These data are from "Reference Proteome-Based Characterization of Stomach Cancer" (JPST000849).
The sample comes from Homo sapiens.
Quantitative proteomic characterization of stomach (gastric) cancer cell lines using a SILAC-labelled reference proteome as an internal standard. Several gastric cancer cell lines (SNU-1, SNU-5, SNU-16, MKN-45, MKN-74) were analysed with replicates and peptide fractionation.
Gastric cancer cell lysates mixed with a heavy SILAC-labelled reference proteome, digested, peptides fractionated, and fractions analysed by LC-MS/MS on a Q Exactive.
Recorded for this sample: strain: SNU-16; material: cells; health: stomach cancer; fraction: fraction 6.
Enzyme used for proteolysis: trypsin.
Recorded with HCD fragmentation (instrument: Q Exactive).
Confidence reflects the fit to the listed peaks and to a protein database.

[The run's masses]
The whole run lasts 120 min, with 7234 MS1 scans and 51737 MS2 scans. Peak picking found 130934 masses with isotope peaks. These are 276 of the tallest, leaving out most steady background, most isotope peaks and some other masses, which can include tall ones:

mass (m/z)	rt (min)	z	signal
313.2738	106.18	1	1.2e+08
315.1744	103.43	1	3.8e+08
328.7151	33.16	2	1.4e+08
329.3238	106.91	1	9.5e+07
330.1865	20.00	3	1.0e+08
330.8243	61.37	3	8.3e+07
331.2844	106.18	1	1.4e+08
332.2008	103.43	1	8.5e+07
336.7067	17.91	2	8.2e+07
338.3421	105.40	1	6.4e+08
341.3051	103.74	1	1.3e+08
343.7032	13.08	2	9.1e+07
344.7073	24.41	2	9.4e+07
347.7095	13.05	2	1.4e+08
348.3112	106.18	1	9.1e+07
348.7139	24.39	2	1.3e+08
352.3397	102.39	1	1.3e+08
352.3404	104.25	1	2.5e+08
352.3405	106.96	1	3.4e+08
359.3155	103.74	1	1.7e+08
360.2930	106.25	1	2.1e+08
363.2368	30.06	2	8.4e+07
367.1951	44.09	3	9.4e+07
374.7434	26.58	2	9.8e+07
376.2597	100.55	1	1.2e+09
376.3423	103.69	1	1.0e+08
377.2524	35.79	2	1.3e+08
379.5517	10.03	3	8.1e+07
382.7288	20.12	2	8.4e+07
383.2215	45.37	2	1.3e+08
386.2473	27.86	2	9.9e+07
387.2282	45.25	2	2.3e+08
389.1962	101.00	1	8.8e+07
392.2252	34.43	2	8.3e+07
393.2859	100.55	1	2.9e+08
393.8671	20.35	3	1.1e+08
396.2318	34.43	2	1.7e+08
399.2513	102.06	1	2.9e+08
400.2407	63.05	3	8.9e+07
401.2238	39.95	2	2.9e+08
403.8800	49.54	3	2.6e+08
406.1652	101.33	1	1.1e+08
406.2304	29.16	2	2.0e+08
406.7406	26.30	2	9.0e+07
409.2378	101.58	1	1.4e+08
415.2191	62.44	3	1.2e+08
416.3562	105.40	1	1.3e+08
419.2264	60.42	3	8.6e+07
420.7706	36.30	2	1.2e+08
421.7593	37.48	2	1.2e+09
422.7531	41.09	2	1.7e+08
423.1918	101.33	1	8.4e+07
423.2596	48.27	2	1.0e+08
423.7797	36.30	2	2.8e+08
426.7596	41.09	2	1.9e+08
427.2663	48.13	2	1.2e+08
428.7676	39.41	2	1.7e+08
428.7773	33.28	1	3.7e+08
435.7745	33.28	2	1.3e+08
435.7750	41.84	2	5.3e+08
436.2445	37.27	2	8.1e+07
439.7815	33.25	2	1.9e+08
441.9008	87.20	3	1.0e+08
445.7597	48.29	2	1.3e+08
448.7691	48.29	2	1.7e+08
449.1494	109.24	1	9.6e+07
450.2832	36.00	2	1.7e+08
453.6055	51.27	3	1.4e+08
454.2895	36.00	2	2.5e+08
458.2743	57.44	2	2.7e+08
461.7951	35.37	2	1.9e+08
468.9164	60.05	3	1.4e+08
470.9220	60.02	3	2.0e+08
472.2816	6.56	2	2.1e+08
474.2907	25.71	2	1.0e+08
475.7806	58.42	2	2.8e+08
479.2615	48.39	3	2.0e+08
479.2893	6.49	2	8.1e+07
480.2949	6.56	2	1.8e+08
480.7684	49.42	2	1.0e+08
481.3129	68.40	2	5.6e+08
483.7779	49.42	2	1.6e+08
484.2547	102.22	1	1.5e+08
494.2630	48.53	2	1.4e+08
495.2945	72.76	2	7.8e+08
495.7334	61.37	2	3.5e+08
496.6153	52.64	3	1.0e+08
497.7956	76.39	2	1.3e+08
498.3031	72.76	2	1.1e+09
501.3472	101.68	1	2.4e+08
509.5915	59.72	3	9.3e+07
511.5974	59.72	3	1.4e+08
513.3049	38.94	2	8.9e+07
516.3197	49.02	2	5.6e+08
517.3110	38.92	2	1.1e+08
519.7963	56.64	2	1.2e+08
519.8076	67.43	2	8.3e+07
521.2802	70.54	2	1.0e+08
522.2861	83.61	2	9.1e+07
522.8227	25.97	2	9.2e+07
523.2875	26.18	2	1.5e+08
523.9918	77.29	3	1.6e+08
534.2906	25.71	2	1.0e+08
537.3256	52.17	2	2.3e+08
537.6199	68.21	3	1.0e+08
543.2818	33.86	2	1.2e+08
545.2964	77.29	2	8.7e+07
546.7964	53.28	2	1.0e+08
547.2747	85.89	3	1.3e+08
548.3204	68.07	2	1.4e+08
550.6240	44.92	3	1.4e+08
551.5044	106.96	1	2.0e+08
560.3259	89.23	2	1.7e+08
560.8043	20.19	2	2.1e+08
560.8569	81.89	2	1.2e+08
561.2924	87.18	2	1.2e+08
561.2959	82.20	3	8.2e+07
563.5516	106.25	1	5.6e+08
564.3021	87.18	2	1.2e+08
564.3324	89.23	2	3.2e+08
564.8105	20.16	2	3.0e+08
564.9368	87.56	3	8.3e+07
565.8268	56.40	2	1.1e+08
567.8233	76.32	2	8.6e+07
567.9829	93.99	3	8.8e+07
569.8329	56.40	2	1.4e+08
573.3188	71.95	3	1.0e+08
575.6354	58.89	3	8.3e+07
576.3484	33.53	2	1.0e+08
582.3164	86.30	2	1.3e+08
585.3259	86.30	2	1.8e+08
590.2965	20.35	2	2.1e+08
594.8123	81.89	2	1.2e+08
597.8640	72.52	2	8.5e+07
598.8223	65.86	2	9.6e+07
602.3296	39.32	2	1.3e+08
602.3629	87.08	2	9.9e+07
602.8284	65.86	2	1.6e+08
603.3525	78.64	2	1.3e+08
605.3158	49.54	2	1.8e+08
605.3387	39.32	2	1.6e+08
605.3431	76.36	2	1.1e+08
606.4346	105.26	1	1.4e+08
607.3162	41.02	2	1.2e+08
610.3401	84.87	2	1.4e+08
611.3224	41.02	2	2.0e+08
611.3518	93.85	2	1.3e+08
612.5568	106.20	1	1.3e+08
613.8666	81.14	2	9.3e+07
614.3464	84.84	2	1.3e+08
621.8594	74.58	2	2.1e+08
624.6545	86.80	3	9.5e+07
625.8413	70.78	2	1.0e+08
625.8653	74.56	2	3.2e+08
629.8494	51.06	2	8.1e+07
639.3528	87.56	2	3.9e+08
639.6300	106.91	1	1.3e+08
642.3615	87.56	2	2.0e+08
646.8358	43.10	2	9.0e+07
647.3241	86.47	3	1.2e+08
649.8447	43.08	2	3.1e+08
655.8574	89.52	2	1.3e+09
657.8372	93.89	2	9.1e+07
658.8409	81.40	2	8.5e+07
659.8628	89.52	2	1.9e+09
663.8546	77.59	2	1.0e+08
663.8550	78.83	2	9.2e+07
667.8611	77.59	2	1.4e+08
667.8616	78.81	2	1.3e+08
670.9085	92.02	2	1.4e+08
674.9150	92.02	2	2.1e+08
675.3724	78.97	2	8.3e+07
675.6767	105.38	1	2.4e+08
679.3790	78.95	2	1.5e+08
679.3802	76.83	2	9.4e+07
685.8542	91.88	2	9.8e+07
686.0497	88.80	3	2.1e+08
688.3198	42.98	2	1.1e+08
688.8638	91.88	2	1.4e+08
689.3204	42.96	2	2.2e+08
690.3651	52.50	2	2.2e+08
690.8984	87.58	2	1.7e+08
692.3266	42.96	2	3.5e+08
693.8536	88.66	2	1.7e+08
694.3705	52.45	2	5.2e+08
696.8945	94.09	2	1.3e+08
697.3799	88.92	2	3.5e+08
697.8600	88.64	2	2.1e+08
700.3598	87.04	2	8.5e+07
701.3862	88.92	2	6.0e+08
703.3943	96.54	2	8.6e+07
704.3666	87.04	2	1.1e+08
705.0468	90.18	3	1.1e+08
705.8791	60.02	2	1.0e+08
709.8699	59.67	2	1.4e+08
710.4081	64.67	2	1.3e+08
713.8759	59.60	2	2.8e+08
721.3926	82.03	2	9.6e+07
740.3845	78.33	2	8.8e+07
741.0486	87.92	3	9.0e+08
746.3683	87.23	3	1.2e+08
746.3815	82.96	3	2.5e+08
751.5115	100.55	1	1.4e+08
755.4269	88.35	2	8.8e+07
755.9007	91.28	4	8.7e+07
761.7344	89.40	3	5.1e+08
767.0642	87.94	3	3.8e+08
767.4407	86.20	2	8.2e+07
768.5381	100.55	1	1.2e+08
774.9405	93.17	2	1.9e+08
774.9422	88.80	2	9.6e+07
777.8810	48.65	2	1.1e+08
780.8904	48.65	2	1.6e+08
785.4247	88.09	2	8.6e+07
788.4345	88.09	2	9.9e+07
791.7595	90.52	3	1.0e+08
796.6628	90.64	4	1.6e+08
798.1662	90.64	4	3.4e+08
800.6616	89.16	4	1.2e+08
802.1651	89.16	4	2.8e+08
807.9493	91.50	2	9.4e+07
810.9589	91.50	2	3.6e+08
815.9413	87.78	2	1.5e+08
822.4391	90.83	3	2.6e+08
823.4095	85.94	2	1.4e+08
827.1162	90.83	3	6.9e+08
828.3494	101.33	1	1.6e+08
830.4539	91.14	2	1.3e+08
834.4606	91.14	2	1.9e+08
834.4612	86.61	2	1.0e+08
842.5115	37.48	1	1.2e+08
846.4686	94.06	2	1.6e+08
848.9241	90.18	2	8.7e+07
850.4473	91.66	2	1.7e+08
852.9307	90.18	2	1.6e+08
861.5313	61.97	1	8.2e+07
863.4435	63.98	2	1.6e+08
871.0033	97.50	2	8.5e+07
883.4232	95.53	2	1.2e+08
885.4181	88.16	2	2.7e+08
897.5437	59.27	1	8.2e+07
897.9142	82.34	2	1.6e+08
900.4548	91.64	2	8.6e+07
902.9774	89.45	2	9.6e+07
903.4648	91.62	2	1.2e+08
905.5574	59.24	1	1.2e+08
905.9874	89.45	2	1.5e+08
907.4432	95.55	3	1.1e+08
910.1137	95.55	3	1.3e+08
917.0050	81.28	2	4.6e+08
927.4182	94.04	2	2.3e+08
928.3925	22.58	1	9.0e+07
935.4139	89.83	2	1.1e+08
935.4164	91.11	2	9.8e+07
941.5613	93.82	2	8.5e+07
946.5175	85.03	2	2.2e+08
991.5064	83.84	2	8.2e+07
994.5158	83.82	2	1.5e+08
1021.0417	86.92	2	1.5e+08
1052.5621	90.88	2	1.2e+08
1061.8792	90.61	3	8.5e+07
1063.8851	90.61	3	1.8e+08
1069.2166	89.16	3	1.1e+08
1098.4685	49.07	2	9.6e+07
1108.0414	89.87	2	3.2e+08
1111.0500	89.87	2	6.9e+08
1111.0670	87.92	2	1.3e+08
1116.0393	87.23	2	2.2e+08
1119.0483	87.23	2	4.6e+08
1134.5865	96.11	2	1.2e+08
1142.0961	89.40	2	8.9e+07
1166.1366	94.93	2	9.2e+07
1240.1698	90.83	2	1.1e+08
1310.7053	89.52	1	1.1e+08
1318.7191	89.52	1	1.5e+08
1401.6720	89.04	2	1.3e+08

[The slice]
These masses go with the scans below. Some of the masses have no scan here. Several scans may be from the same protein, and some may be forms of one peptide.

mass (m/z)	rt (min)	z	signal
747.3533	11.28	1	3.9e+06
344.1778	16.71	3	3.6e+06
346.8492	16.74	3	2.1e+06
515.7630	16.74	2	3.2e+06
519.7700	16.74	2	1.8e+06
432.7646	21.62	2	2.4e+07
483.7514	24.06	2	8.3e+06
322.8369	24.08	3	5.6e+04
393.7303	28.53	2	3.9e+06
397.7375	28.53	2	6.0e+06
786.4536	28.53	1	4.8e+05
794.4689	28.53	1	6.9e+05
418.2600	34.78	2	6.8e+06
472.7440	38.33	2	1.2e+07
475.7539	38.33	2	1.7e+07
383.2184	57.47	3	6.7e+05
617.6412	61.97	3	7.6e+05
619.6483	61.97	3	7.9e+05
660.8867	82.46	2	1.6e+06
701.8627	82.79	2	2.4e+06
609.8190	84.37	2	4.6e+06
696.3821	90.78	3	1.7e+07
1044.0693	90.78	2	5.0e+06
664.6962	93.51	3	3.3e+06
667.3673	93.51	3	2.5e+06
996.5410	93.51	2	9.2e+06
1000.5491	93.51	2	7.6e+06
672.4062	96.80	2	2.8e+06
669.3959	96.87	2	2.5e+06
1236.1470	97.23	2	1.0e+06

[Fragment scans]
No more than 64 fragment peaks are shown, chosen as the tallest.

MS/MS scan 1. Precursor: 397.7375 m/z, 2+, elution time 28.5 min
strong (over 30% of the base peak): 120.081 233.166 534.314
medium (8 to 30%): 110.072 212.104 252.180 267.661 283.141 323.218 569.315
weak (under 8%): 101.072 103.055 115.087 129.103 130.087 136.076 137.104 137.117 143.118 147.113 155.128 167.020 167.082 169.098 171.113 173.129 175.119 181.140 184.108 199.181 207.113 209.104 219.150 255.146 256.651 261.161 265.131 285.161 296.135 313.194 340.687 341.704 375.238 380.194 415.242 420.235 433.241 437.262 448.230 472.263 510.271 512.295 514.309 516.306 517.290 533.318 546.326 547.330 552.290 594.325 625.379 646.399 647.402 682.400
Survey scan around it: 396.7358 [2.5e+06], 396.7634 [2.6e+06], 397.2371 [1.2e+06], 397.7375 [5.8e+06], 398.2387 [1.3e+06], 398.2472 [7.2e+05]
Marked peaks: 155.128: y1 +K[+8.0142], 252.180: y2 +P, 323.218: y3 +A, 437.262: y4 +N, 534.314: y5 +P, 267.661: y5++, 647.402: y6 +L, 261.161: b2 +FL, 472.263: b4 +PN, 137.117: y1-H2O, 420.235: y4-NH3, 517.290: y5-NH3, 233.166: a2, 169.098: int AP, 184.108: int PN-CO, 212.104: int PN, 283.141: int PNA, 380.194: int PNAP, 120.081: immonium F
Leading candidate: FLPNAPK[+8.0142] - 99%
Protein: ATP-dependent RNA helicase DDX1 (DDX1, Q92499)

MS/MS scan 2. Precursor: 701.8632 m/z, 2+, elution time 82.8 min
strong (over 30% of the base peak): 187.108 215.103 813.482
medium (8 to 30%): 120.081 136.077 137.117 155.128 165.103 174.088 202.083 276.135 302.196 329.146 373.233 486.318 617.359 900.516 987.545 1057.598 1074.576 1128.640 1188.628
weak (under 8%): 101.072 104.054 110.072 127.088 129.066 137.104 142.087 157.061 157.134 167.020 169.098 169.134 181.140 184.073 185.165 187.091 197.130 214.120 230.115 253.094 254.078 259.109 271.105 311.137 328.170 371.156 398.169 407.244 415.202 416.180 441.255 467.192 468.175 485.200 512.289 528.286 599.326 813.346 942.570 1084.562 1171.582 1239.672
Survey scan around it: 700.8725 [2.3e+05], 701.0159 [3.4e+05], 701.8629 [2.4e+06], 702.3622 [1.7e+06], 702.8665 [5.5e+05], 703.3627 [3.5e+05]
Marked peaks: 155.128: y1 +K[+8.0142], 302.196: y2 +F, 373.233: y3 +A, 486.318: y4 +L, 617.359: y5 +M, 813.482: y7 +PV, 407.244: y7++, 900.516: y8 +S, 987.545: y9 +S, 1074.576: y10 +S, 1188.628: y11 +N, 215.103: b2 +DV, 329.146: b3 +N, 416.180: b4 +S, 137.117: y1-H2O, 311.137: b3-H2O, 398.169: b4-H2O, 485.200: b5-H2O, 187.108: a2, 169.134: int PV-CO, 174.088: int NS-CO, 184.073: int NS-H2O, 197.130: int PV, 202.083: int NS, 214.120: int VN, 328.170: int PVM, 415.202: int SPVM, 441.255: int PVML, 512.289: int PVMLA, 104.054: immonium M, 120.081: immonium F
Leading candidate: DVNSSSPVMLAFK[+8.0142] - 99%
Protein: Translin-associated protein X (TSNAX, Q99598)

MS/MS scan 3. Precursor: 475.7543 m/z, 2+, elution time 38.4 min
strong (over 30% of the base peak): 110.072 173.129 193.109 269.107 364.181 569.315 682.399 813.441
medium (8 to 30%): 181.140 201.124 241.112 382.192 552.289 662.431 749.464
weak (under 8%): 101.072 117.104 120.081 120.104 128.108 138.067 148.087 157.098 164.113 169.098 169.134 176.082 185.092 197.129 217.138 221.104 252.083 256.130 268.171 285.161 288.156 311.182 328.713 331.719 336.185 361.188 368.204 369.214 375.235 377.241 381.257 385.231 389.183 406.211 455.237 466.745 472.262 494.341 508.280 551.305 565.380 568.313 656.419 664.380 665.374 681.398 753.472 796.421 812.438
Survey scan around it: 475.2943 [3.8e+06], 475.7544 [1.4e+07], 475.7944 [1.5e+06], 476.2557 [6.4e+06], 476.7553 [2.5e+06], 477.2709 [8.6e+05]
Marked peaks: 181.140: y1 +R[+6.0201], 385.231: y3 +GF, 472.262: y4 +S, 569.315: y5 +P, 285.161: y5++, 682.399: y6 +L, 813.441: y7 +M, 269.107: b2 +HM, 382.192: b3 +L, 164.113: y1-NH3, 311.182: y2-NH3, 368.204: y3-NH3, 455.237: y4-NH3, 551.305: y5-H2O, 552.289: y5-NH3, 665.374: y6-NH3, 796.421: y7-NH3, 364.181: b3-H2O, 241.112: a2, 466.745: p-H2O++, 157.098: int PS-CO, 185.092: int PS, 389.183: int PSGF, 110.072: immonium H, 120.081: immonium F
Leading candidate: HMLPSGFR[+6.0201] - 99%
Protein: Large ribosomal subunit protein eL32 (RPL32, P62910)

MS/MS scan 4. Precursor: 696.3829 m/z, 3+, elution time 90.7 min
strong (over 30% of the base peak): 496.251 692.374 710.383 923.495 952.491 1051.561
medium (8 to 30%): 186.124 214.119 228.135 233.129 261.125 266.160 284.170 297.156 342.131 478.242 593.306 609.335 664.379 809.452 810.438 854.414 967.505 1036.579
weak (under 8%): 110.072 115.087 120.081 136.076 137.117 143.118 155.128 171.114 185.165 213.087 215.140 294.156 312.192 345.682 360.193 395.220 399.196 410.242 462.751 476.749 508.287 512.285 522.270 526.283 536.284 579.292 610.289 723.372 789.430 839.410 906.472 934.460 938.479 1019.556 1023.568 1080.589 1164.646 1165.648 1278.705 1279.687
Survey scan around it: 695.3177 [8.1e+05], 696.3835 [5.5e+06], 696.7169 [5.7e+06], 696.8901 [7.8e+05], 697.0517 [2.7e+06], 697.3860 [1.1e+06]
Marked peaks: 155.128: y1 +K[+8.0142], 284.170: y2 +E, 399.196: y3 +D, 496.251: y4 +P, 609.335: y5 +L, 710.383: y6 +T, 809.452: y7 +V, 923.495: y8 +N, 1036.579: y9 +I, 171.114: b2 +GI, 536.284: b5 +DIH, 593.306: b6 +G, 297.156: b6++, 692.374: b7 +V, 789.430: b8 +P, 395.220: b8++, 952.491: b9 +Y, 476.749: b9++, 1051.561: b10 +V, 526.283: b10++, 1164.646: b11 +I, 137.117: y1-H2O, 266.160: y2-H2O, 478.242: y4-H2O, 906.472: y8-NH3, 1019.556: y9-NH3, 143.118: a2, 508.287: a5, 664.379: a7, 1023.568: a10, 186.124: int NV-CO, 213.087: int PD, 214.119: int NV, 215.140: int TL, 228.135: int IN, 233.129: int PY-CO, 261.125: int PY, 294.156: int HGV, 312.192: int TLP, 342.131: int PDE, 360.193: int VPY, 110.072: immonium H, 136.076: immonium Y, 1165.648: b11 isotope
Leading candidate: GIDIHGVPYVINVTLPDEK[+8.0142] - 99%
Protein: ATP-dependent RNA helicase DDX1 (DDX1, Q92499)

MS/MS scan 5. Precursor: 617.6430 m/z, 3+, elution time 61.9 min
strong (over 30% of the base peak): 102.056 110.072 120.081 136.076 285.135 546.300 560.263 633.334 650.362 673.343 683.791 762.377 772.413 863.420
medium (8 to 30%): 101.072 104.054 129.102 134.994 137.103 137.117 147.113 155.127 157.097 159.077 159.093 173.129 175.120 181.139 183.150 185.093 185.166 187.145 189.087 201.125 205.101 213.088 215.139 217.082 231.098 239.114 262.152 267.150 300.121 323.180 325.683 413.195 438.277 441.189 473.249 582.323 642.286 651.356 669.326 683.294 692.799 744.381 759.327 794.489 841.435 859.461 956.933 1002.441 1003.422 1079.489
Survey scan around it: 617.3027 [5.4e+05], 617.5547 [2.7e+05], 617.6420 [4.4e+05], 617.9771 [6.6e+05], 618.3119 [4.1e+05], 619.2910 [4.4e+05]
Marked peaks: 175.120: y1 +R, 262.152: y2 +S, 546.300: y5 +GNI, 633.334: y6 +S, 762.377: y7 +E, 863.420: y8 +T, 1079.489: y10 +SE, 285.135: b2 +FH, 413.195: b3 +Q, 560.263: b4 +F, 673.343: b5 +L, 772.413: b6 +V, 859.461: b7 +S, 841.435: b7-H2O, 101.072: immonium Q, 102.056: immonium E, 110.072: immonium H, 120.081: immonium F
Leading candidate: FHQFLVSETESGNISR - 99%
Protein: RNA cytosine C(5)-methyltransferase NSUN2 (NSUN2, Q08J23)

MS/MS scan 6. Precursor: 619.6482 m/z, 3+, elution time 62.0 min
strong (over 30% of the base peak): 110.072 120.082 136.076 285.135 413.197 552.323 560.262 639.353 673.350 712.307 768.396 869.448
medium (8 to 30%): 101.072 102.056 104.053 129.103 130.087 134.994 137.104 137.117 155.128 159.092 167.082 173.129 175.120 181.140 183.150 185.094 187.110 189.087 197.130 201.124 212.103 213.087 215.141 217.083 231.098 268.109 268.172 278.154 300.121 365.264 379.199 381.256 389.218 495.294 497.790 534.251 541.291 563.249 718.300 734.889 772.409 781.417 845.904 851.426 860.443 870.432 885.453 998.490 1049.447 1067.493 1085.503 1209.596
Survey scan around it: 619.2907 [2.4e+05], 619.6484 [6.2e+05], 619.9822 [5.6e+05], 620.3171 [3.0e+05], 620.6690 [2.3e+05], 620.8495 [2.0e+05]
Compared with scan 5, the neutral mass is about 6.02 Da heavier. Shared peaks include that scan's b2, b3, b4, b5 and b6. Shifted by that mass: that scan's y1 to 181.140, y2 to 268.172, y5 to 552.323, y6 to 639.353, y7 to 768.396.
Marked peaks: 181.140: y1 +R[+6.0201], 268.172: y2 +S, 381.256: y3 +I, 495.294: y4 +N, 552.323: y5 +G, 639.353: y6 +S, 768.396: y7 +E, 869.448: y8 +T, 998.490: y9 +E, 1085.503: y10 +S, 285.135: b2 +FH, 413.197: b3 +Q, 560.262: b4 +F, 673.350: b5 +L, 772.409: b6 +V, 851.426: y8-H2O, 1067.493: y10-H2O, 534.251: y10-H2O++, 173.129: int IS-CO, 187.110: int VS, 189.087: int SE-CO, 201.124: int IS, 213.087: int ET-H2O, 217.083: int SE, 231.098: int ET, 389.218: int QFL, 101.072: immonium Q, 102.056: immonium E, 110.072: immonium H, 120.082: immonium F
Leading candidate: FHQFLVSETESGNISR[+6.0201] - 99%
Protein: RNA cytosine C(5)-methyltransferase NSUN2 (NSUN2, Q08J23)

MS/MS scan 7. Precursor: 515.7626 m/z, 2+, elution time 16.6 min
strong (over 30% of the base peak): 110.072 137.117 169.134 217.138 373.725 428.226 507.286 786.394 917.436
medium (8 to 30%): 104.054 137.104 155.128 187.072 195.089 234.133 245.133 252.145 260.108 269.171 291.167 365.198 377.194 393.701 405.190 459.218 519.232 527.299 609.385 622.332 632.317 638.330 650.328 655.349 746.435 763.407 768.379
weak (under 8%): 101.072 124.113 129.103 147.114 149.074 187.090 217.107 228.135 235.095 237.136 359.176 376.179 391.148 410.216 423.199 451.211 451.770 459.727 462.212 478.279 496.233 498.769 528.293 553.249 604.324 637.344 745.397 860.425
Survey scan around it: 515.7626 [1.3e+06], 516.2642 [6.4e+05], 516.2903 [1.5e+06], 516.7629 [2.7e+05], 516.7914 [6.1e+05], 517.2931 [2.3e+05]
Marked peaks: 147.114: y1 +K, 291.167: y3 +GS, 428.226: y4 +H, 527.299: y5 +V, 655.349: y6 +Q, 786.394: y7 +M, 393.701: y7++, 917.436: y8 +M, 459.218: y8++, 245.133: b2 +IM, 129.103: y1-H2O, 410.216: y4-H2O, 637.344: y6-H2O, 638.330: y6-NH3, 768.379: y7-H2O, 217.138: a2, 195.089: int HG, 228.135: int QV, 237.136: int VH, 260.108: int MQ, 359.176: int MQV, 391.148: int MMQ, 496.233: int MQVH, 101.072: immonium Q, 104.054: immonium M, 110.072: immonium H
Leading candidate: IMMQVHGSK - 99%
Protein: Mitochondrial adenyl nucleotide antiporter SLC25A24 (SLC25A24, Q6NUK1)

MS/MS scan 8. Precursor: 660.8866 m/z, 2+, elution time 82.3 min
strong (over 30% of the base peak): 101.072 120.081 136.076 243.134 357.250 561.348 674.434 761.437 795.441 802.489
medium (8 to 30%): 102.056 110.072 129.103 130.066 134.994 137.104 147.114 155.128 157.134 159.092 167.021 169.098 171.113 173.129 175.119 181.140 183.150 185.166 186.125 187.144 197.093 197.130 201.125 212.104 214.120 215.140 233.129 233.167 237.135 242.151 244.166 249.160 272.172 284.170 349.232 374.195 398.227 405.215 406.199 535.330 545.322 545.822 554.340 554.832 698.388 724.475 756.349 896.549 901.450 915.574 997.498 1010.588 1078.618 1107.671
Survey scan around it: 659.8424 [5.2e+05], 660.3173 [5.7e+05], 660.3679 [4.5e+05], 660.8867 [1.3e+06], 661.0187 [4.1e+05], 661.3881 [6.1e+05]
Marked peaks: 181.140: y1 +R[+6.0201], 561.348: y5, 674.434: y6 +I, 802.489: y7 +Q, 915.574: y8 +L, 243.134: b2 +LE, 406.199: b3 +Y, 349.232: y3-H2O, 272.172: y5-H2O++, 215.140: a2, 405.215: int YLQ, 101.072: immonium Q, 102.056: immonium E, 136.076: immonium Y
Leading candidate: LEYLQIPPVSR[+6.0201] - 99%
Protein: Derlin-2 (DERL2, Q9GZP9)

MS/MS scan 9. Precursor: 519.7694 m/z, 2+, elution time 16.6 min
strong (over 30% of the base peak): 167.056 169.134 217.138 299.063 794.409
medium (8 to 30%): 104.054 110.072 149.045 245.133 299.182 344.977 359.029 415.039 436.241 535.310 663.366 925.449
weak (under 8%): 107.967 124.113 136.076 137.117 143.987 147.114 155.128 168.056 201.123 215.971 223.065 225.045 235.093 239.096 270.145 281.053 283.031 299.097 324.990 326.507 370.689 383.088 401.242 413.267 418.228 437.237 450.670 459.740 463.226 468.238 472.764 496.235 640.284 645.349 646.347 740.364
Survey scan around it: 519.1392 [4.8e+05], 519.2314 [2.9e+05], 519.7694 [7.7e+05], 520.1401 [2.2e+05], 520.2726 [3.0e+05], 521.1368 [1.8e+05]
Compared with scan 7, the neutral mass is about 8.01 Da heavier. Shared peaks include that scan's b2. Shifted by that mass: scan 7's y1 to 155.128, y3 to 299.182, y4 to 436.241, y5 to 535.310, y6 to 663.366.
Marked peaks: 155.128: y1 +K[+8.0142], 299.182: y3 +GS, 436.241: y4 +H, 535.310: y5 +V, 663.366: y6 +Q, 794.409: y7 +M, 925.449: y8 +M, 463.226: y8++, 245.133: b2 +IM, 740.364: b6, 370.689: b6++, 137.117: y1-H2O, 418.228: y4-H2O, 646.347: y6-NH3, 217.138: a2, 496.235: int MQVH, 104.054: immonium M, 110.072: immonium H
Leading candidate: IMMQVHGSK[+8.0142] - 99%
Protein: Mitochondrial adenyl nucleotide antiporter SLC25A24 (SLC25A24, Q6NUK1)

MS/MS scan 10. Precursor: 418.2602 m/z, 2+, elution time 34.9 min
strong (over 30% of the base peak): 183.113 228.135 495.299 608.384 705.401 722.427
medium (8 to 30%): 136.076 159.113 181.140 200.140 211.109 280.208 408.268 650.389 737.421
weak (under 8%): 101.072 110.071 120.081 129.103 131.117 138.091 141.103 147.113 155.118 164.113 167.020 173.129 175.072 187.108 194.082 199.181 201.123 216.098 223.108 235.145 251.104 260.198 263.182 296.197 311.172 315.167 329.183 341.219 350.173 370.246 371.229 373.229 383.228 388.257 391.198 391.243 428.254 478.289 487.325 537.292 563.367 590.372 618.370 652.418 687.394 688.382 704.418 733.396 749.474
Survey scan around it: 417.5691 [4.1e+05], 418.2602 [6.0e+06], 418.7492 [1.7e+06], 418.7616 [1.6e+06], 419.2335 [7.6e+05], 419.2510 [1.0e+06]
Marked peaks: 181.140: y1 +R[+6.0201], 280.208: y2 +V, 408.268: y3 +Q, 495.299: y4 +S, 608.384: y5 +L, 722.427: y6 +N, 228.135: b2 +LN, 341.219: b3 +L, 428.254: b4 +S, 164.113: y1-NH3, 263.182: y2-NH3, 391.243: y3-NH3, 590.372: y5-H2O, 704.418: y6-H2O, 705.401: y6-NH3, 211.109: b2-NH3, 200.140: a2, 173.129: int LS-CO, 183.113: int LS-H2O, 201.123: int LS, 216.098: int SQ, 311.172: int LSQ-H2O, 315.167: int NLS, 329.183: int LSQ, 101.072: immonium Q
Leading candidate: LNLSQVR[+6.0201] - 99%
Protein: ATP-dependent RNA helicase DDX1 (DDX1, Q92499)

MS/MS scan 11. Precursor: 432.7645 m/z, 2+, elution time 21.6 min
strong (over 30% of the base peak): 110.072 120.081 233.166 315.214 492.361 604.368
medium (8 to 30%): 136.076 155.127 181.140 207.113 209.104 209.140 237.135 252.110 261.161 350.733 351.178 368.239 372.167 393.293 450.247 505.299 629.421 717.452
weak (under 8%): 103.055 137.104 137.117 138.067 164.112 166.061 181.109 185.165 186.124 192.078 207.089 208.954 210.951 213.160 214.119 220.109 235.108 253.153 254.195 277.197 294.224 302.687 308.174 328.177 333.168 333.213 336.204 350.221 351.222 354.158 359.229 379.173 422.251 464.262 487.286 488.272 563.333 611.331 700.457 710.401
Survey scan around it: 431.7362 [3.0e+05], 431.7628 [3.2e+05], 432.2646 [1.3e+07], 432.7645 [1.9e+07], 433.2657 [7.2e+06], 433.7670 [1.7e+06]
Marked peaks: 155.127: y1 +K[+8.0142], 254.195: y2 +V, 368.239: y3 +N, 505.299: y4 +H, 253.153: y4++, 604.368: y5 +V, 302.687: y5++, 717.452: y6 +L, 359.229: y6++, 261.161: b2 +FL, 611.331: b5 +VHN, 710.401: b6 +V, 137.117: y1-H2O, 487.286: y4-H2O, 488.272: y4-NH3, 233.166: a2, 185.165: int LV-CO, 186.124: int NV-CO, 209.140: int VH-CO, 213.160: int LV, 214.119: int NV, 237.135: int VH, 252.110: int HN, 350.221: int LVH, 351.178: int VHN, 450.247: int VHNV, 464.262: int LVHN, 110.072: immonium H, 120.081: immonium F
Leading candidate: FLVHNVK[+8.0142] - 99%
Protein: Large ribosomal subunit protein eL32 (RPL32, P62910)

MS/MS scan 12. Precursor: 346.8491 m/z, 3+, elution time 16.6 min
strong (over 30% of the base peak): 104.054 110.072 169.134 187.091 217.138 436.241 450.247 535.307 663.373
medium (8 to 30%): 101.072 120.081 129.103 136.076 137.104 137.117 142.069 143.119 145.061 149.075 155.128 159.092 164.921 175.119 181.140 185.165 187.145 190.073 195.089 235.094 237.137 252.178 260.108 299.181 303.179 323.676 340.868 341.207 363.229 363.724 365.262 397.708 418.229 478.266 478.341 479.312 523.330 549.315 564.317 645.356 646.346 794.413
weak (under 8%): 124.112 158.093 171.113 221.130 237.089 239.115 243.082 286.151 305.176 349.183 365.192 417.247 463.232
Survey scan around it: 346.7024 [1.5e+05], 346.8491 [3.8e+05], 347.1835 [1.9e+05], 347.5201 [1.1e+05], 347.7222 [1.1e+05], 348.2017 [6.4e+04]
The same neutral mass as scan 9, in a different charge state and at about the same time. Shared peaks include that scan's y1, y3, y4, y5, y6, y7 and y8++.
Marked peaks: 155.128: y1 +K[+8.0142], 299.181: y3 +GS, 436.241: y4 +H, 535.307: y5 +V, 663.373: y6 +Q, 794.413: y7 +M, 397.708: y7++, 463.232: y8++ +M, 137.117: y1-H2O, 418.229: y4-H2O, 645.356: y6-H2O, 646.346: y6-NH3, 323.676: y6-NH3++, 217.138: a2, 145.061: int GS, 195.089: int HG, 237.137: int VH, 260.108: int MQ, 365.192: int QVH, 101.072: immonium Q, 104.054: immonium M, 110.072: immonium H
Leading candidate: IMMQVHGSK[+8.0142] - 99%
Protein: Mitochondrial adenyl nucleotide antiporter SLC25A24 (SLC25A24, Q6NUK1)

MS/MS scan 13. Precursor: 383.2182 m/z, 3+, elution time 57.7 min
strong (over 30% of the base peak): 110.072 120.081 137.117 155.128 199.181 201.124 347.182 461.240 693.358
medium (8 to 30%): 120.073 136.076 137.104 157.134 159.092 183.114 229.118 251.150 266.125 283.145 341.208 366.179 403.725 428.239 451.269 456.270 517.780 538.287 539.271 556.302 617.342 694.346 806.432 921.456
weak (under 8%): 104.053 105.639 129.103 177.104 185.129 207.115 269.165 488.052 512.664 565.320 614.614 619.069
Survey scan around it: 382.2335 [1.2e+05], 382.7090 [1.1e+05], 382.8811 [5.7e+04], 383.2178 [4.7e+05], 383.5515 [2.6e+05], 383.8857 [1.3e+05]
Marked peaks: 155.128: y1 +K[+8.0142], 341.208: y2 +W, 428.239: y3 +S, 556.302: y4 +Q, 693.358: y5 +H, 347.182: y5++, 403.725: y6++ +L, 461.240: y7++ +D, 517.780: y8++ +L, 137.117: y1-H2O, 538.287: y4-H2O, 539.271: y4-NH3, 199.181: a2, 201.124: int LD-CO, 229.118: int LD, 251.150: int LH, 266.125: int HQ, 366.179: int DLH, 110.072: immonium H, 159.092: immonium W
Leading candidate: LLDLHQSWK[+8.0142] - 99%
Protein: Geranylgeranyl transferase type-1 subunit beta (PGGT1B, P53609)

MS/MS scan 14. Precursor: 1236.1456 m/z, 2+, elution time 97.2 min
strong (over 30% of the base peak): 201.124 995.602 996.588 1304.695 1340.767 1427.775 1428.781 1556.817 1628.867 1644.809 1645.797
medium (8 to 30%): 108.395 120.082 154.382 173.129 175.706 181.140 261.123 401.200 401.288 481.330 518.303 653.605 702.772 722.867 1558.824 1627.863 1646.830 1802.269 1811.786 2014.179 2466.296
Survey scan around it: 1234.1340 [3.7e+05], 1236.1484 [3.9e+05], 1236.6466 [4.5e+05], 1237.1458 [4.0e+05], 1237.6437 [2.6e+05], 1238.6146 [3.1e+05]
Marked peaks: 181.140: y1 +R[+6.0201], 995.602: y8, 1340.767: y11 +PTF, 1427.775: y12 +S, 1556.817: y13 +E, 1627.863: y14 +A, 201.124: b2 +SL, 401.200: b4 +AE, 173.129: a2, 261.123: int PY, 120.082: immonium F, 1428.781: y12 isotope, 1628.867: y14 isotope
Leading candidate: SLAESLDQAESPTFPYLNTLLR[+6.0201] - 90%
Protein: Exosome complex exonuclease RRP44 (DIS3, Q9Y2L1)

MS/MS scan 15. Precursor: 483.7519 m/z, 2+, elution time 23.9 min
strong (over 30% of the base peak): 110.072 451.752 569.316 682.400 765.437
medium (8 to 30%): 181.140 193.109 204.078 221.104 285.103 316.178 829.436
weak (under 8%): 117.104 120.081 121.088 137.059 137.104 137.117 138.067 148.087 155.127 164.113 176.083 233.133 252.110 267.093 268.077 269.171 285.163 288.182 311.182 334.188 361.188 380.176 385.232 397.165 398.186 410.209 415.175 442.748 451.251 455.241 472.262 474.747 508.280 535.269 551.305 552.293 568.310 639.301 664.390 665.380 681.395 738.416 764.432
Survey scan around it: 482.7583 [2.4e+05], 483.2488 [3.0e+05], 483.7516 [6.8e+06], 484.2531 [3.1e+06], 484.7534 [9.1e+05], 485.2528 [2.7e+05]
Compared with scan 3, this peptide measures about 16.00 Da heavier. Shared peaks include that scan's y1, y3, y4, y5, y5++ and y6. Shifted by that mass: that scan's b2 to 285.103, b3 to 398.186, y7 to 829.436.
Marked peaks: 181.140: y1 +R[+6.0201], 385.232: y3 +GF, 472.262: y4 +S, 569.316: y5 +P, 285.163: y5++, 682.400: y6 +L, 829.436: y7 +M[+15.9949], 285.103: b2 +HM[+15.9949], 398.186: b3 +L, 639.301: b6 +PSG, 164.113: y1-NH3, 311.182: y2-NH3, 455.241: y4-NH3, 551.305: y5-H2O, 552.293: y5-NH3, 664.390: y6-H2O, 665.380: y6-NH3, 765.437: y7-CH4SO, 221.104: b2-CH4SO, 267.093: b2-H2O, 334.188: b3-CH4SO, 380.176: b3-H2O, 451.752: p-CH4SO++, 474.747: p-H2O++, 110.072: immonium H, 120.081: immonium F
Leading candidate: HM[+15.9949]LPSGFR[+6.0201] - 99%
Protein: Large ribosomal subunit protein eL32 (RPL32, P62910)

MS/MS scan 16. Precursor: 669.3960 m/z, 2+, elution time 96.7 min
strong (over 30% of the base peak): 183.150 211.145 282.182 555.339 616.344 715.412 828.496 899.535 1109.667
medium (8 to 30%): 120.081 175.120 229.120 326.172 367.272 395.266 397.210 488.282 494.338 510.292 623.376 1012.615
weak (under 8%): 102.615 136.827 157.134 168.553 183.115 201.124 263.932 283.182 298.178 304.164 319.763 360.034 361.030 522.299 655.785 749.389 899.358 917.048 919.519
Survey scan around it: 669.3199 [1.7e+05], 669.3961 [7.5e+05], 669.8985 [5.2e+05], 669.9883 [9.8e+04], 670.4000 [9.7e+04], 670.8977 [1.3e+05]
Marked peaks: 175.120: y1 +R, 304.164: y2 +E, 488.282: y4 +AI, 616.344: y5 +Q, 715.412: y6 +V, 828.496: y7 +L, 899.535: y8 +A, 1012.615: y9 +L, 1109.667: y10 +P, 555.339: y10++, 229.120: b2 +ID, 326.172: b3 +P, 510.292: b5 +LA, 623.376: b6 +L, 201.124: a2, 298.178: a3, 183.150: int PL-CO, 211.145: int PL, 282.182: int PLA, 395.266: int PLAL, 397.210: int DPLA, 494.338: int PLALV
Leading candidate: IDPLALVQAIER - 99%
Protein: E3 ubiquitin-protein ligase TRIP12 (TRIP12, Q14669)

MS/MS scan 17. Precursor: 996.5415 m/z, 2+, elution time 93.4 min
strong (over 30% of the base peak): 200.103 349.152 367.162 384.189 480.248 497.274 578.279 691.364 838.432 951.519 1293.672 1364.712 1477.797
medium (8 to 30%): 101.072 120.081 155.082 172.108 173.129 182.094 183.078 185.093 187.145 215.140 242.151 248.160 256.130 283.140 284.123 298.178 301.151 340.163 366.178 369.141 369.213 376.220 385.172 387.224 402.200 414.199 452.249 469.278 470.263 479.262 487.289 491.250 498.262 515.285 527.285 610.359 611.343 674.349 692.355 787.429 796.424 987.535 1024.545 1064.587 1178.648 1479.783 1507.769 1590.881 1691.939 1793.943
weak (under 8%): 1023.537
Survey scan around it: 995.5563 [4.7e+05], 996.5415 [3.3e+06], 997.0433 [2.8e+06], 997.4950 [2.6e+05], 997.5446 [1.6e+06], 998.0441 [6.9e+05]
Marked peaks: 248.160: y2 +TK, 376.220: y3 +Q, 491.250: y4 +D, 578.279: y5 +S, 691.364: y6 +L, 838.432: y7 +F, 951.519: y8 +I, 1178.648: y10 +NI, 1293.672: y11 +D, 1364.712: y12 +A, 1477.797: y13 +I, 1590.881: y14 +I, 1691.939: y15 +T, 200.103: b2 +QA, 301.151: b3 +T, 402.200: b4 +T, 515.285: b5 +I, 674.349: y12-NH3++, 787.429: y14-NH3++, 182.094: b2-H2O, 183.078: b2-NH3, 283.140: b3-H2O, 284.123: b3-NH3, 384.189: b4-H2O, 385.172: b4-NH3, 497.274: b5-H2O, 498.262: b5-NH3, 610.359: b6-H2O, 611.343: b6-NH3, 796.424: b8-H2O, 101.072: a1, 172.108: a2, 487.289: a5, 987.535: p-H2O++, 187.145: int TI-CO, 215.140: int TI, 387.224: int ATTI, 414.199: int IADN, 120.081: immonium F
Leading candidate: QATTIIADNIIFLSDQTK - 99%
Protein: Single-stranded DNA-binding protein, mitochondrial (SSBP1, Q04837)

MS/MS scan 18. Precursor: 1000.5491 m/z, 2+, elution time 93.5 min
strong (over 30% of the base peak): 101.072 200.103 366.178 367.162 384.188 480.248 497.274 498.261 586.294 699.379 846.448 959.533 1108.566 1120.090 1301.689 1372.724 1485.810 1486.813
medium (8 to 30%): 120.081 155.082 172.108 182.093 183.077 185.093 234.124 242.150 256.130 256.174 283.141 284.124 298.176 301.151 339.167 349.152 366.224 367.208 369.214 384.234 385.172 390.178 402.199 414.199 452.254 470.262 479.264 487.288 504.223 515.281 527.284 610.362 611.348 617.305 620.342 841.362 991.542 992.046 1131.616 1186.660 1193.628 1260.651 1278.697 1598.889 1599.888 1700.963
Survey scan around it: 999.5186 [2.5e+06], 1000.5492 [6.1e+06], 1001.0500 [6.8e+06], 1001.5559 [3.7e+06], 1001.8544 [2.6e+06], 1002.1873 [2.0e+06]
Against scan 17, the neutral mass is about 8.02 Da heavier. Recurring here: scan 17's b2, b3, b4 and b5. Shifted by that mass: that scan's y2 to 256.174, y3 to 384.234, y5 to 586.294, y6 to 699.379, y7 to 846.448.
Marked peaks: 256.174: y2 +TK[+8.0142], 384.234: y3 +Q, 586.294: y5 +SD, 699.379: y6 +L, 846.448: y7 +F, 959.533: y8 +I, 1186.660: y10 +NI, 1372.724: y12 +AD, 1485.810: y13 +I, 1598.889: y14 +I, 200.103: b2 +QA, 301.151: b3 +T, 402.199: b4 +T, 515.281: b5 +I, 366.224: y3-H2O, 367.208: y3-NH3, 182.093: b2-H2O, 183.077: b2-NH3, 283.141: b3-H2O, 284.124: b3-NH3, 384.188: b4-H2O, 385.172: b4-NH3, 497.274: b5-H2O, 498.261: b5-NH3, 610.362: b6-H2O, 101.072: a1, 172.108: a2, 487.288: a5, 991.542: p-H2O++, 414.199: int IADN, 120.081: immonium F, 992.046: p-H2O++ isotope, 1486.813: y13 isotope, 1599.888: y14 isotope
Leading candidate: QATTIIADNIIFLSDQTK[+8.0142] - 99%
Protein: Single-stranded DNA-binding protein, mitochondrial (SSBP1, Q04837)

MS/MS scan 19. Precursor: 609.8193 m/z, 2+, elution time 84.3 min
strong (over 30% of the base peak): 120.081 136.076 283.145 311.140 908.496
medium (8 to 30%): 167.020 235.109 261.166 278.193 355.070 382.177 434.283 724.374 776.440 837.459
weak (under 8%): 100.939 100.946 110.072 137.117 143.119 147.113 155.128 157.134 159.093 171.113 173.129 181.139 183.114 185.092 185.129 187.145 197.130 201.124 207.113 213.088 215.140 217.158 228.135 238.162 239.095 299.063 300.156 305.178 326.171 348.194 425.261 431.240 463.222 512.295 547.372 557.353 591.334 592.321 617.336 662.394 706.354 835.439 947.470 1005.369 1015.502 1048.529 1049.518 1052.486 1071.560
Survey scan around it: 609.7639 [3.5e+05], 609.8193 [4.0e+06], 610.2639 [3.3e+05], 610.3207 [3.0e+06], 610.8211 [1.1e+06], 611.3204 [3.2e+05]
Marked peaks: 181.139: y1 +R[+6.0201], 278.193: y2 +P, 425.261: y3 +F, 512.295: y4 +S, 305.178: y5++ +P, 724.374: y6 +D, 837.459: y7 +L, 908.496: y8 +A, 1071.560: y9 +Y, 311.140: b2 +FY, 382.177: b3 +A, 261.166: y2-NH3, 591.334: y5-H2O, 592.321: y5-NH3, 283.145: a2, 157.134: int AL-CO, 185.092: int PS, 185.129: int AL, 207.113: int YA-CO, 213.088: int DP, 235.109: int YA, 300.156: int ALD, 326.171: int LDP, 348.194: int YAL, 463.222: int YALD, 120.081: immonium F, 136.076: immonium Y
Leading candidate: FYALDPSFPR[+6.0201] - 99%
Protein: RNA cytosine C(5)-methyltransferase NSUN2 (NSUN2, Q08J23)

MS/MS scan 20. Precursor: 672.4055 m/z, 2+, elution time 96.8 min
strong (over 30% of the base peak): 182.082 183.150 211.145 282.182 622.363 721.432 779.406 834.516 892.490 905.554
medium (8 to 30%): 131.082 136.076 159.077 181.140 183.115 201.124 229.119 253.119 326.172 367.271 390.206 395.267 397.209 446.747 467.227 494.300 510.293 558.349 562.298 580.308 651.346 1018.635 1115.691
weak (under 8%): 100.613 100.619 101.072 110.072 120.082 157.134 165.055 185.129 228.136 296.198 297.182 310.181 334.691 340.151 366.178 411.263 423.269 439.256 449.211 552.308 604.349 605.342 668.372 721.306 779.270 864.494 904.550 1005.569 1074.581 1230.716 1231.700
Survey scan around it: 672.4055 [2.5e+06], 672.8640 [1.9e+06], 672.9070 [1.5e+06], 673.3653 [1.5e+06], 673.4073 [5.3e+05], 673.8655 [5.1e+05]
Against scan 16, the neutral mass is about 6.02 Da heavier. Recurring here: that scan's b2, b3 and b5. Shifted by that mass: that scan's y1 to 181.140, y2 to 310.181, y4 to 494.300, y5 to 622.363, y6 to 721.432.
Marked peaks: 181.140: y1 +R[+6.0201], 310.181: y2 +E, 423.269: y3 +I, 494.300: y4 +A, 622.363: y5 +Q, 721.432: y6 +V, 834.516: y7 +L, 905.554: y8 +A, 1018.635: y9 +L, 1115.691: y10 +P, 558.349: y10++, 1230.716: y11 +D, 229.119: b2 +ID, 326.172: b3 +P, 439.256: b4 +L, 510.293: b5 +A, 604.349: y5-H2O, 605.342: y5-NH3, 201.124: a2, 411.263: a4, 157.134: int LA-CO, 183.150: int PL-CO, 185.129: int LA, 211.145: int PL, 228.136: int VQ, 282.182: int PLA, 395.267: int PLAL, 397.209: int DPLA, 101.072: immonium Q
Leading candidate: IDPLALVQAIER[+6.0201] - 99%
Protein: E3 ubiquitin-protein ligase TRIP12 (TRIP12, Q14669)

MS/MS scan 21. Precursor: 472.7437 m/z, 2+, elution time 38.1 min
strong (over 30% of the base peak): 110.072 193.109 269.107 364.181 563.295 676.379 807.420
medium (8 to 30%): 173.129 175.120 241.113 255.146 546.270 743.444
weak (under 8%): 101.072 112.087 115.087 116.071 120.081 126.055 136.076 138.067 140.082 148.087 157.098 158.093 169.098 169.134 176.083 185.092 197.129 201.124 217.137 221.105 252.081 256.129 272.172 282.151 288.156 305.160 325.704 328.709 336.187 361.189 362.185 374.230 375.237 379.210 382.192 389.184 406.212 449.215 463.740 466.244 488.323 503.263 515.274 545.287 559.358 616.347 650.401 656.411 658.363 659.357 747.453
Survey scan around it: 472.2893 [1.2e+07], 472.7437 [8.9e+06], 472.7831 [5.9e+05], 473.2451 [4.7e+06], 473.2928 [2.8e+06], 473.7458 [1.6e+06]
Relative to scan 3, the neutral mass is about 6.02 Da lighter. The peaks in common include that scan's b2 and b3. Shifted by that mass, divided by the ion's charge: that scan's y1 to 175.120, y3 to 379.210, y4 to 466.244, y5 to 563.295, y5++ to 282.151.
Marked peaks: 175.120: y1 +R, 379.210: y3 +GF, 466.244: y4 +S, 563.295: y5 +P, 282.151: y5++, 676.379: y6 +L, 807.420: y7 +M, 269.107: b2 +HM, 382.192: b3 +L, 158.093: y1-NH3, 305.160: y2-NH3, 362.185: y3-NH3, 449.215: y4-NH3, 545.287: y5-H2O, 546.270: y5-NH3, 658.363: y6-H2O, 659.357: y6-NH3, 364.181: b3-H2O, 241.113: a2, 463.740: p-H2O++, 157.098: int PS-CO, 185.092: int PS, 389.184: int PSGF, 110.072: immonium H, 112.087: immonium R-NH3, 120.081: immonium F
Leading candidate: HMLPSGFR - 99%
Protein: Large ribosomal subunit protein eL32 (RPL32, P62910)

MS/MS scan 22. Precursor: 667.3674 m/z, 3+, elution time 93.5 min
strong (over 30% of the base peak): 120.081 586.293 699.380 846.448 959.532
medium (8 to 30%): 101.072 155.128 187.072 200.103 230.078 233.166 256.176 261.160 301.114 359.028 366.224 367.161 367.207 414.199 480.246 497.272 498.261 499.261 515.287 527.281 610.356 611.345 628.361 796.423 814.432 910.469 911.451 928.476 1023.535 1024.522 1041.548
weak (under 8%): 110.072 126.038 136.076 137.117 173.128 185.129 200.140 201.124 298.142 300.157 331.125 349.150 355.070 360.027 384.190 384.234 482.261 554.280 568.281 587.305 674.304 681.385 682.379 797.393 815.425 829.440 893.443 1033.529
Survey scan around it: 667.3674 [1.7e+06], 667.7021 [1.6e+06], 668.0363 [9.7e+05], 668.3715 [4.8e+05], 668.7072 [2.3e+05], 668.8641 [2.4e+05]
The same neutral mass as scan 18, at another charge and at about the same time. Recurring here: scan 18's b2, b5, y2, y3, y5, y6, y7 and y8.
Marked peaks: 155.128: y1 +K[+8.0142], 256.176: y2 +T, 384.234: y3 +Q, 499.261: y4 +D, 586.293: y5 +S, 699.380: y6 +L, 846.448: y7 +F, 959.532: y8 +I, 200.103: b2 +QA, 515.287: b5 +TTI, 814.432: b8 +IAD, 928.476: b9 +N, 137.117: y1-H2O, 366.224: y3-H2O, 367.207: y3-NH3, 568.281: y5-H2O, 384.190: b4-H2O, 497.272: b5-H2O, 498.261: b5-NH3, 610.356: b6-H2O, 611.345: b6-NH3, 682.379: b7-NH3, 796.423: b8-H2O, 910.469: b9-H2O, 911.451: b9-NH3, 101.072: a1, 173.128: int LS-CO, 185.129: int IA, 187.072: int AD, 201.124: int LS, 230.078: int DN, 233.166: int IF-CO, 261.160: int IF, 300.157: int IAD, 301.114: int ADN, 331.125: int SDQ, 414.199: int IADN, 120.081: immonium F
Leading candidate: QATTIIADNIIFLSDQTK[+8.0142] - 99%
Protein: Single-stranded DNA-binding protein, mitochondrial (SSBP1, Q04837)

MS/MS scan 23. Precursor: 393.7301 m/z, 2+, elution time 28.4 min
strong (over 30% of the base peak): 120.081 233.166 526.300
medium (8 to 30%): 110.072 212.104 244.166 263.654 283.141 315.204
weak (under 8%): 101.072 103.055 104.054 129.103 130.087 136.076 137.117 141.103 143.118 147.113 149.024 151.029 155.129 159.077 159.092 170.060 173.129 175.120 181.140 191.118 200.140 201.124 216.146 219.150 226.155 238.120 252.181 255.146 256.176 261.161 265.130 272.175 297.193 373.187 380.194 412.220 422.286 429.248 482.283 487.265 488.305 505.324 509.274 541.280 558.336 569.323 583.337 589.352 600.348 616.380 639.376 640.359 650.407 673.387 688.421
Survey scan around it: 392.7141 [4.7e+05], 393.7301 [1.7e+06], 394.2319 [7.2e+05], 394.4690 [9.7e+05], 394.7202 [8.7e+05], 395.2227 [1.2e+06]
Against scan 1, the neutral mass is about 8.01 Da lighter. Recurring here: scan 1's b2. Moved by the same mass: scan 1's y1 to 147.113, y2 to 244.166, y3 to 315.204, y4 to 429.248, y5 to 526.300.
Marked peaks: 147.113: y1 +K, 244.166: y2 +P, 315.204: y3 +A, 429.248: y4 +N, 526.300: y5 +P, 263.654: y5++, 261.161: b2 +FL, 129.103: y1-H2O, 130.087: y1-NH3, 226.155: y2-H2O, 297.193: y3-H2O, 412.220: y4-NH3, 509.274: y5-NH3, 233.166: a2, 212.104: int PN, 283.141: int PNA, 380.194: int PNAP, 120.081: immonium F
Leading candidate: FLPNAPK - 99%
Protein: ATP-dependent RNA helicase DDX1 (DDX1, Q92499)

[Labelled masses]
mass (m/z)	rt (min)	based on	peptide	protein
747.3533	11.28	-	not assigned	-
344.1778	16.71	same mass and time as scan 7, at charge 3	IMMQVHGSK	SLC25A24
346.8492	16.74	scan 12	IMMQVHGSK[+8.0142]	SLC25A24
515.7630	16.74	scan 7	IMMQVHGSK	SLC25A24
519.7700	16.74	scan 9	IMMQVHGSK[+8.0142]	SLC25A24
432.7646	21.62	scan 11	FLVHNVK[+8.0142]	RPL32
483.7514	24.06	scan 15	HM[+15.9949]LPSGFR[+6.0201]	RPL32
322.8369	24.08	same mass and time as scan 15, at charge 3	HM[+15.9949]LPSGFR[+6.0201]	RPL32
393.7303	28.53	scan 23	FLPNAPK	DDX1
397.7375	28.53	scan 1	FLPNAPK[+8.0142]	DDX1
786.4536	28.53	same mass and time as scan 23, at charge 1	FLPNAPK	DDX1
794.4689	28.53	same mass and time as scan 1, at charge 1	FLPNAPK[+8.0142]	DDX1
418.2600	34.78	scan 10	LNLSQVR[+6.0201]	DDX1
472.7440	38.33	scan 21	HMLPSGFR	RPL32
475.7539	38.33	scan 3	HMLPSGFR[+6.0201]	RPL32
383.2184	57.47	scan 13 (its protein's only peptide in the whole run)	LLDLHQSWK[+8.0142]	PGGT1B (rests on one peptide)
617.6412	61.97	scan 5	FHQFLVSETESGNISR	NSUN2
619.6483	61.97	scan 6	FHQFLVSETESGNISR[+6.0201]	NSUN2
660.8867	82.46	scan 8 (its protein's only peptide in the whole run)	LEYLQIPPVSR[+6.0201]	DERL2 (rests on one peptide)
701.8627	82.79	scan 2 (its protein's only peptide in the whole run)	DVNSSSPVMLAFK[+8.0142]	TSNAX (rests on one peptide)
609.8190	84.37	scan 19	FYALDPSFPR[+6.0201]	NSUN2
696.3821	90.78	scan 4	GIDIHGVPYVINVTLPDEK[+8.0142]	DDX1
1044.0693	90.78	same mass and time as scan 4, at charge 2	GIDIHGVPYVINVTLPDEK[+8.0142]	DDX1
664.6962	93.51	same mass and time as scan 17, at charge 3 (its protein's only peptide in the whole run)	QATTIIADNIIFLSDQTK	SSBP1 (rests on one peptide)
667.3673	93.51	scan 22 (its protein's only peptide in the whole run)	QATTIIADNIIFLSDQTK[+8.0142]	SSBP1 (rests on one peptide)
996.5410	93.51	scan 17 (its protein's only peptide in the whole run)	QATTIIADNIIFLSDQTK	SSBP1 (rests on one peptide)
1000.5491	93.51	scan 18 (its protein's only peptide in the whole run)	QATTIIADNIIFLSDQTK[+8.0142]	SSBP1 (rests on one peptide)
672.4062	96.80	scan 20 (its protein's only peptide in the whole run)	IDPLALVQAIER[+6.0201]	TRIP12 (rests on one peptide)
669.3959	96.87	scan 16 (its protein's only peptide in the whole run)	IDPLALVQAIER	TRIP12 (rests on one peptide)
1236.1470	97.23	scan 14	SLAESLDQAESPTFPYLNTLLR[+6.0201]	DIS3

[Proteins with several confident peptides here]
- Scans 1, 4, 10 and 23: 3 peptides of ATP-dependent RNA helicase DDX1 (DDX1, Q92499). These scans cover residues 282-288, 359-365 and 578-596 of its 740 residues.
- Scans 3, 11, 15 and 21: 2 peptides of Large ribosomal subunit protein eL32 (RPL32, P62910). These scans cover residues 68-75 and 77-83 of its 135 residues.
- Scans 5, 6 and 19: 2 peptides of RNA cytosine C(5)-methyltransferase NSUN2 (NSUN2, Q08J23). These scans cover residues 145-160 and 536-545 of its 767 residues.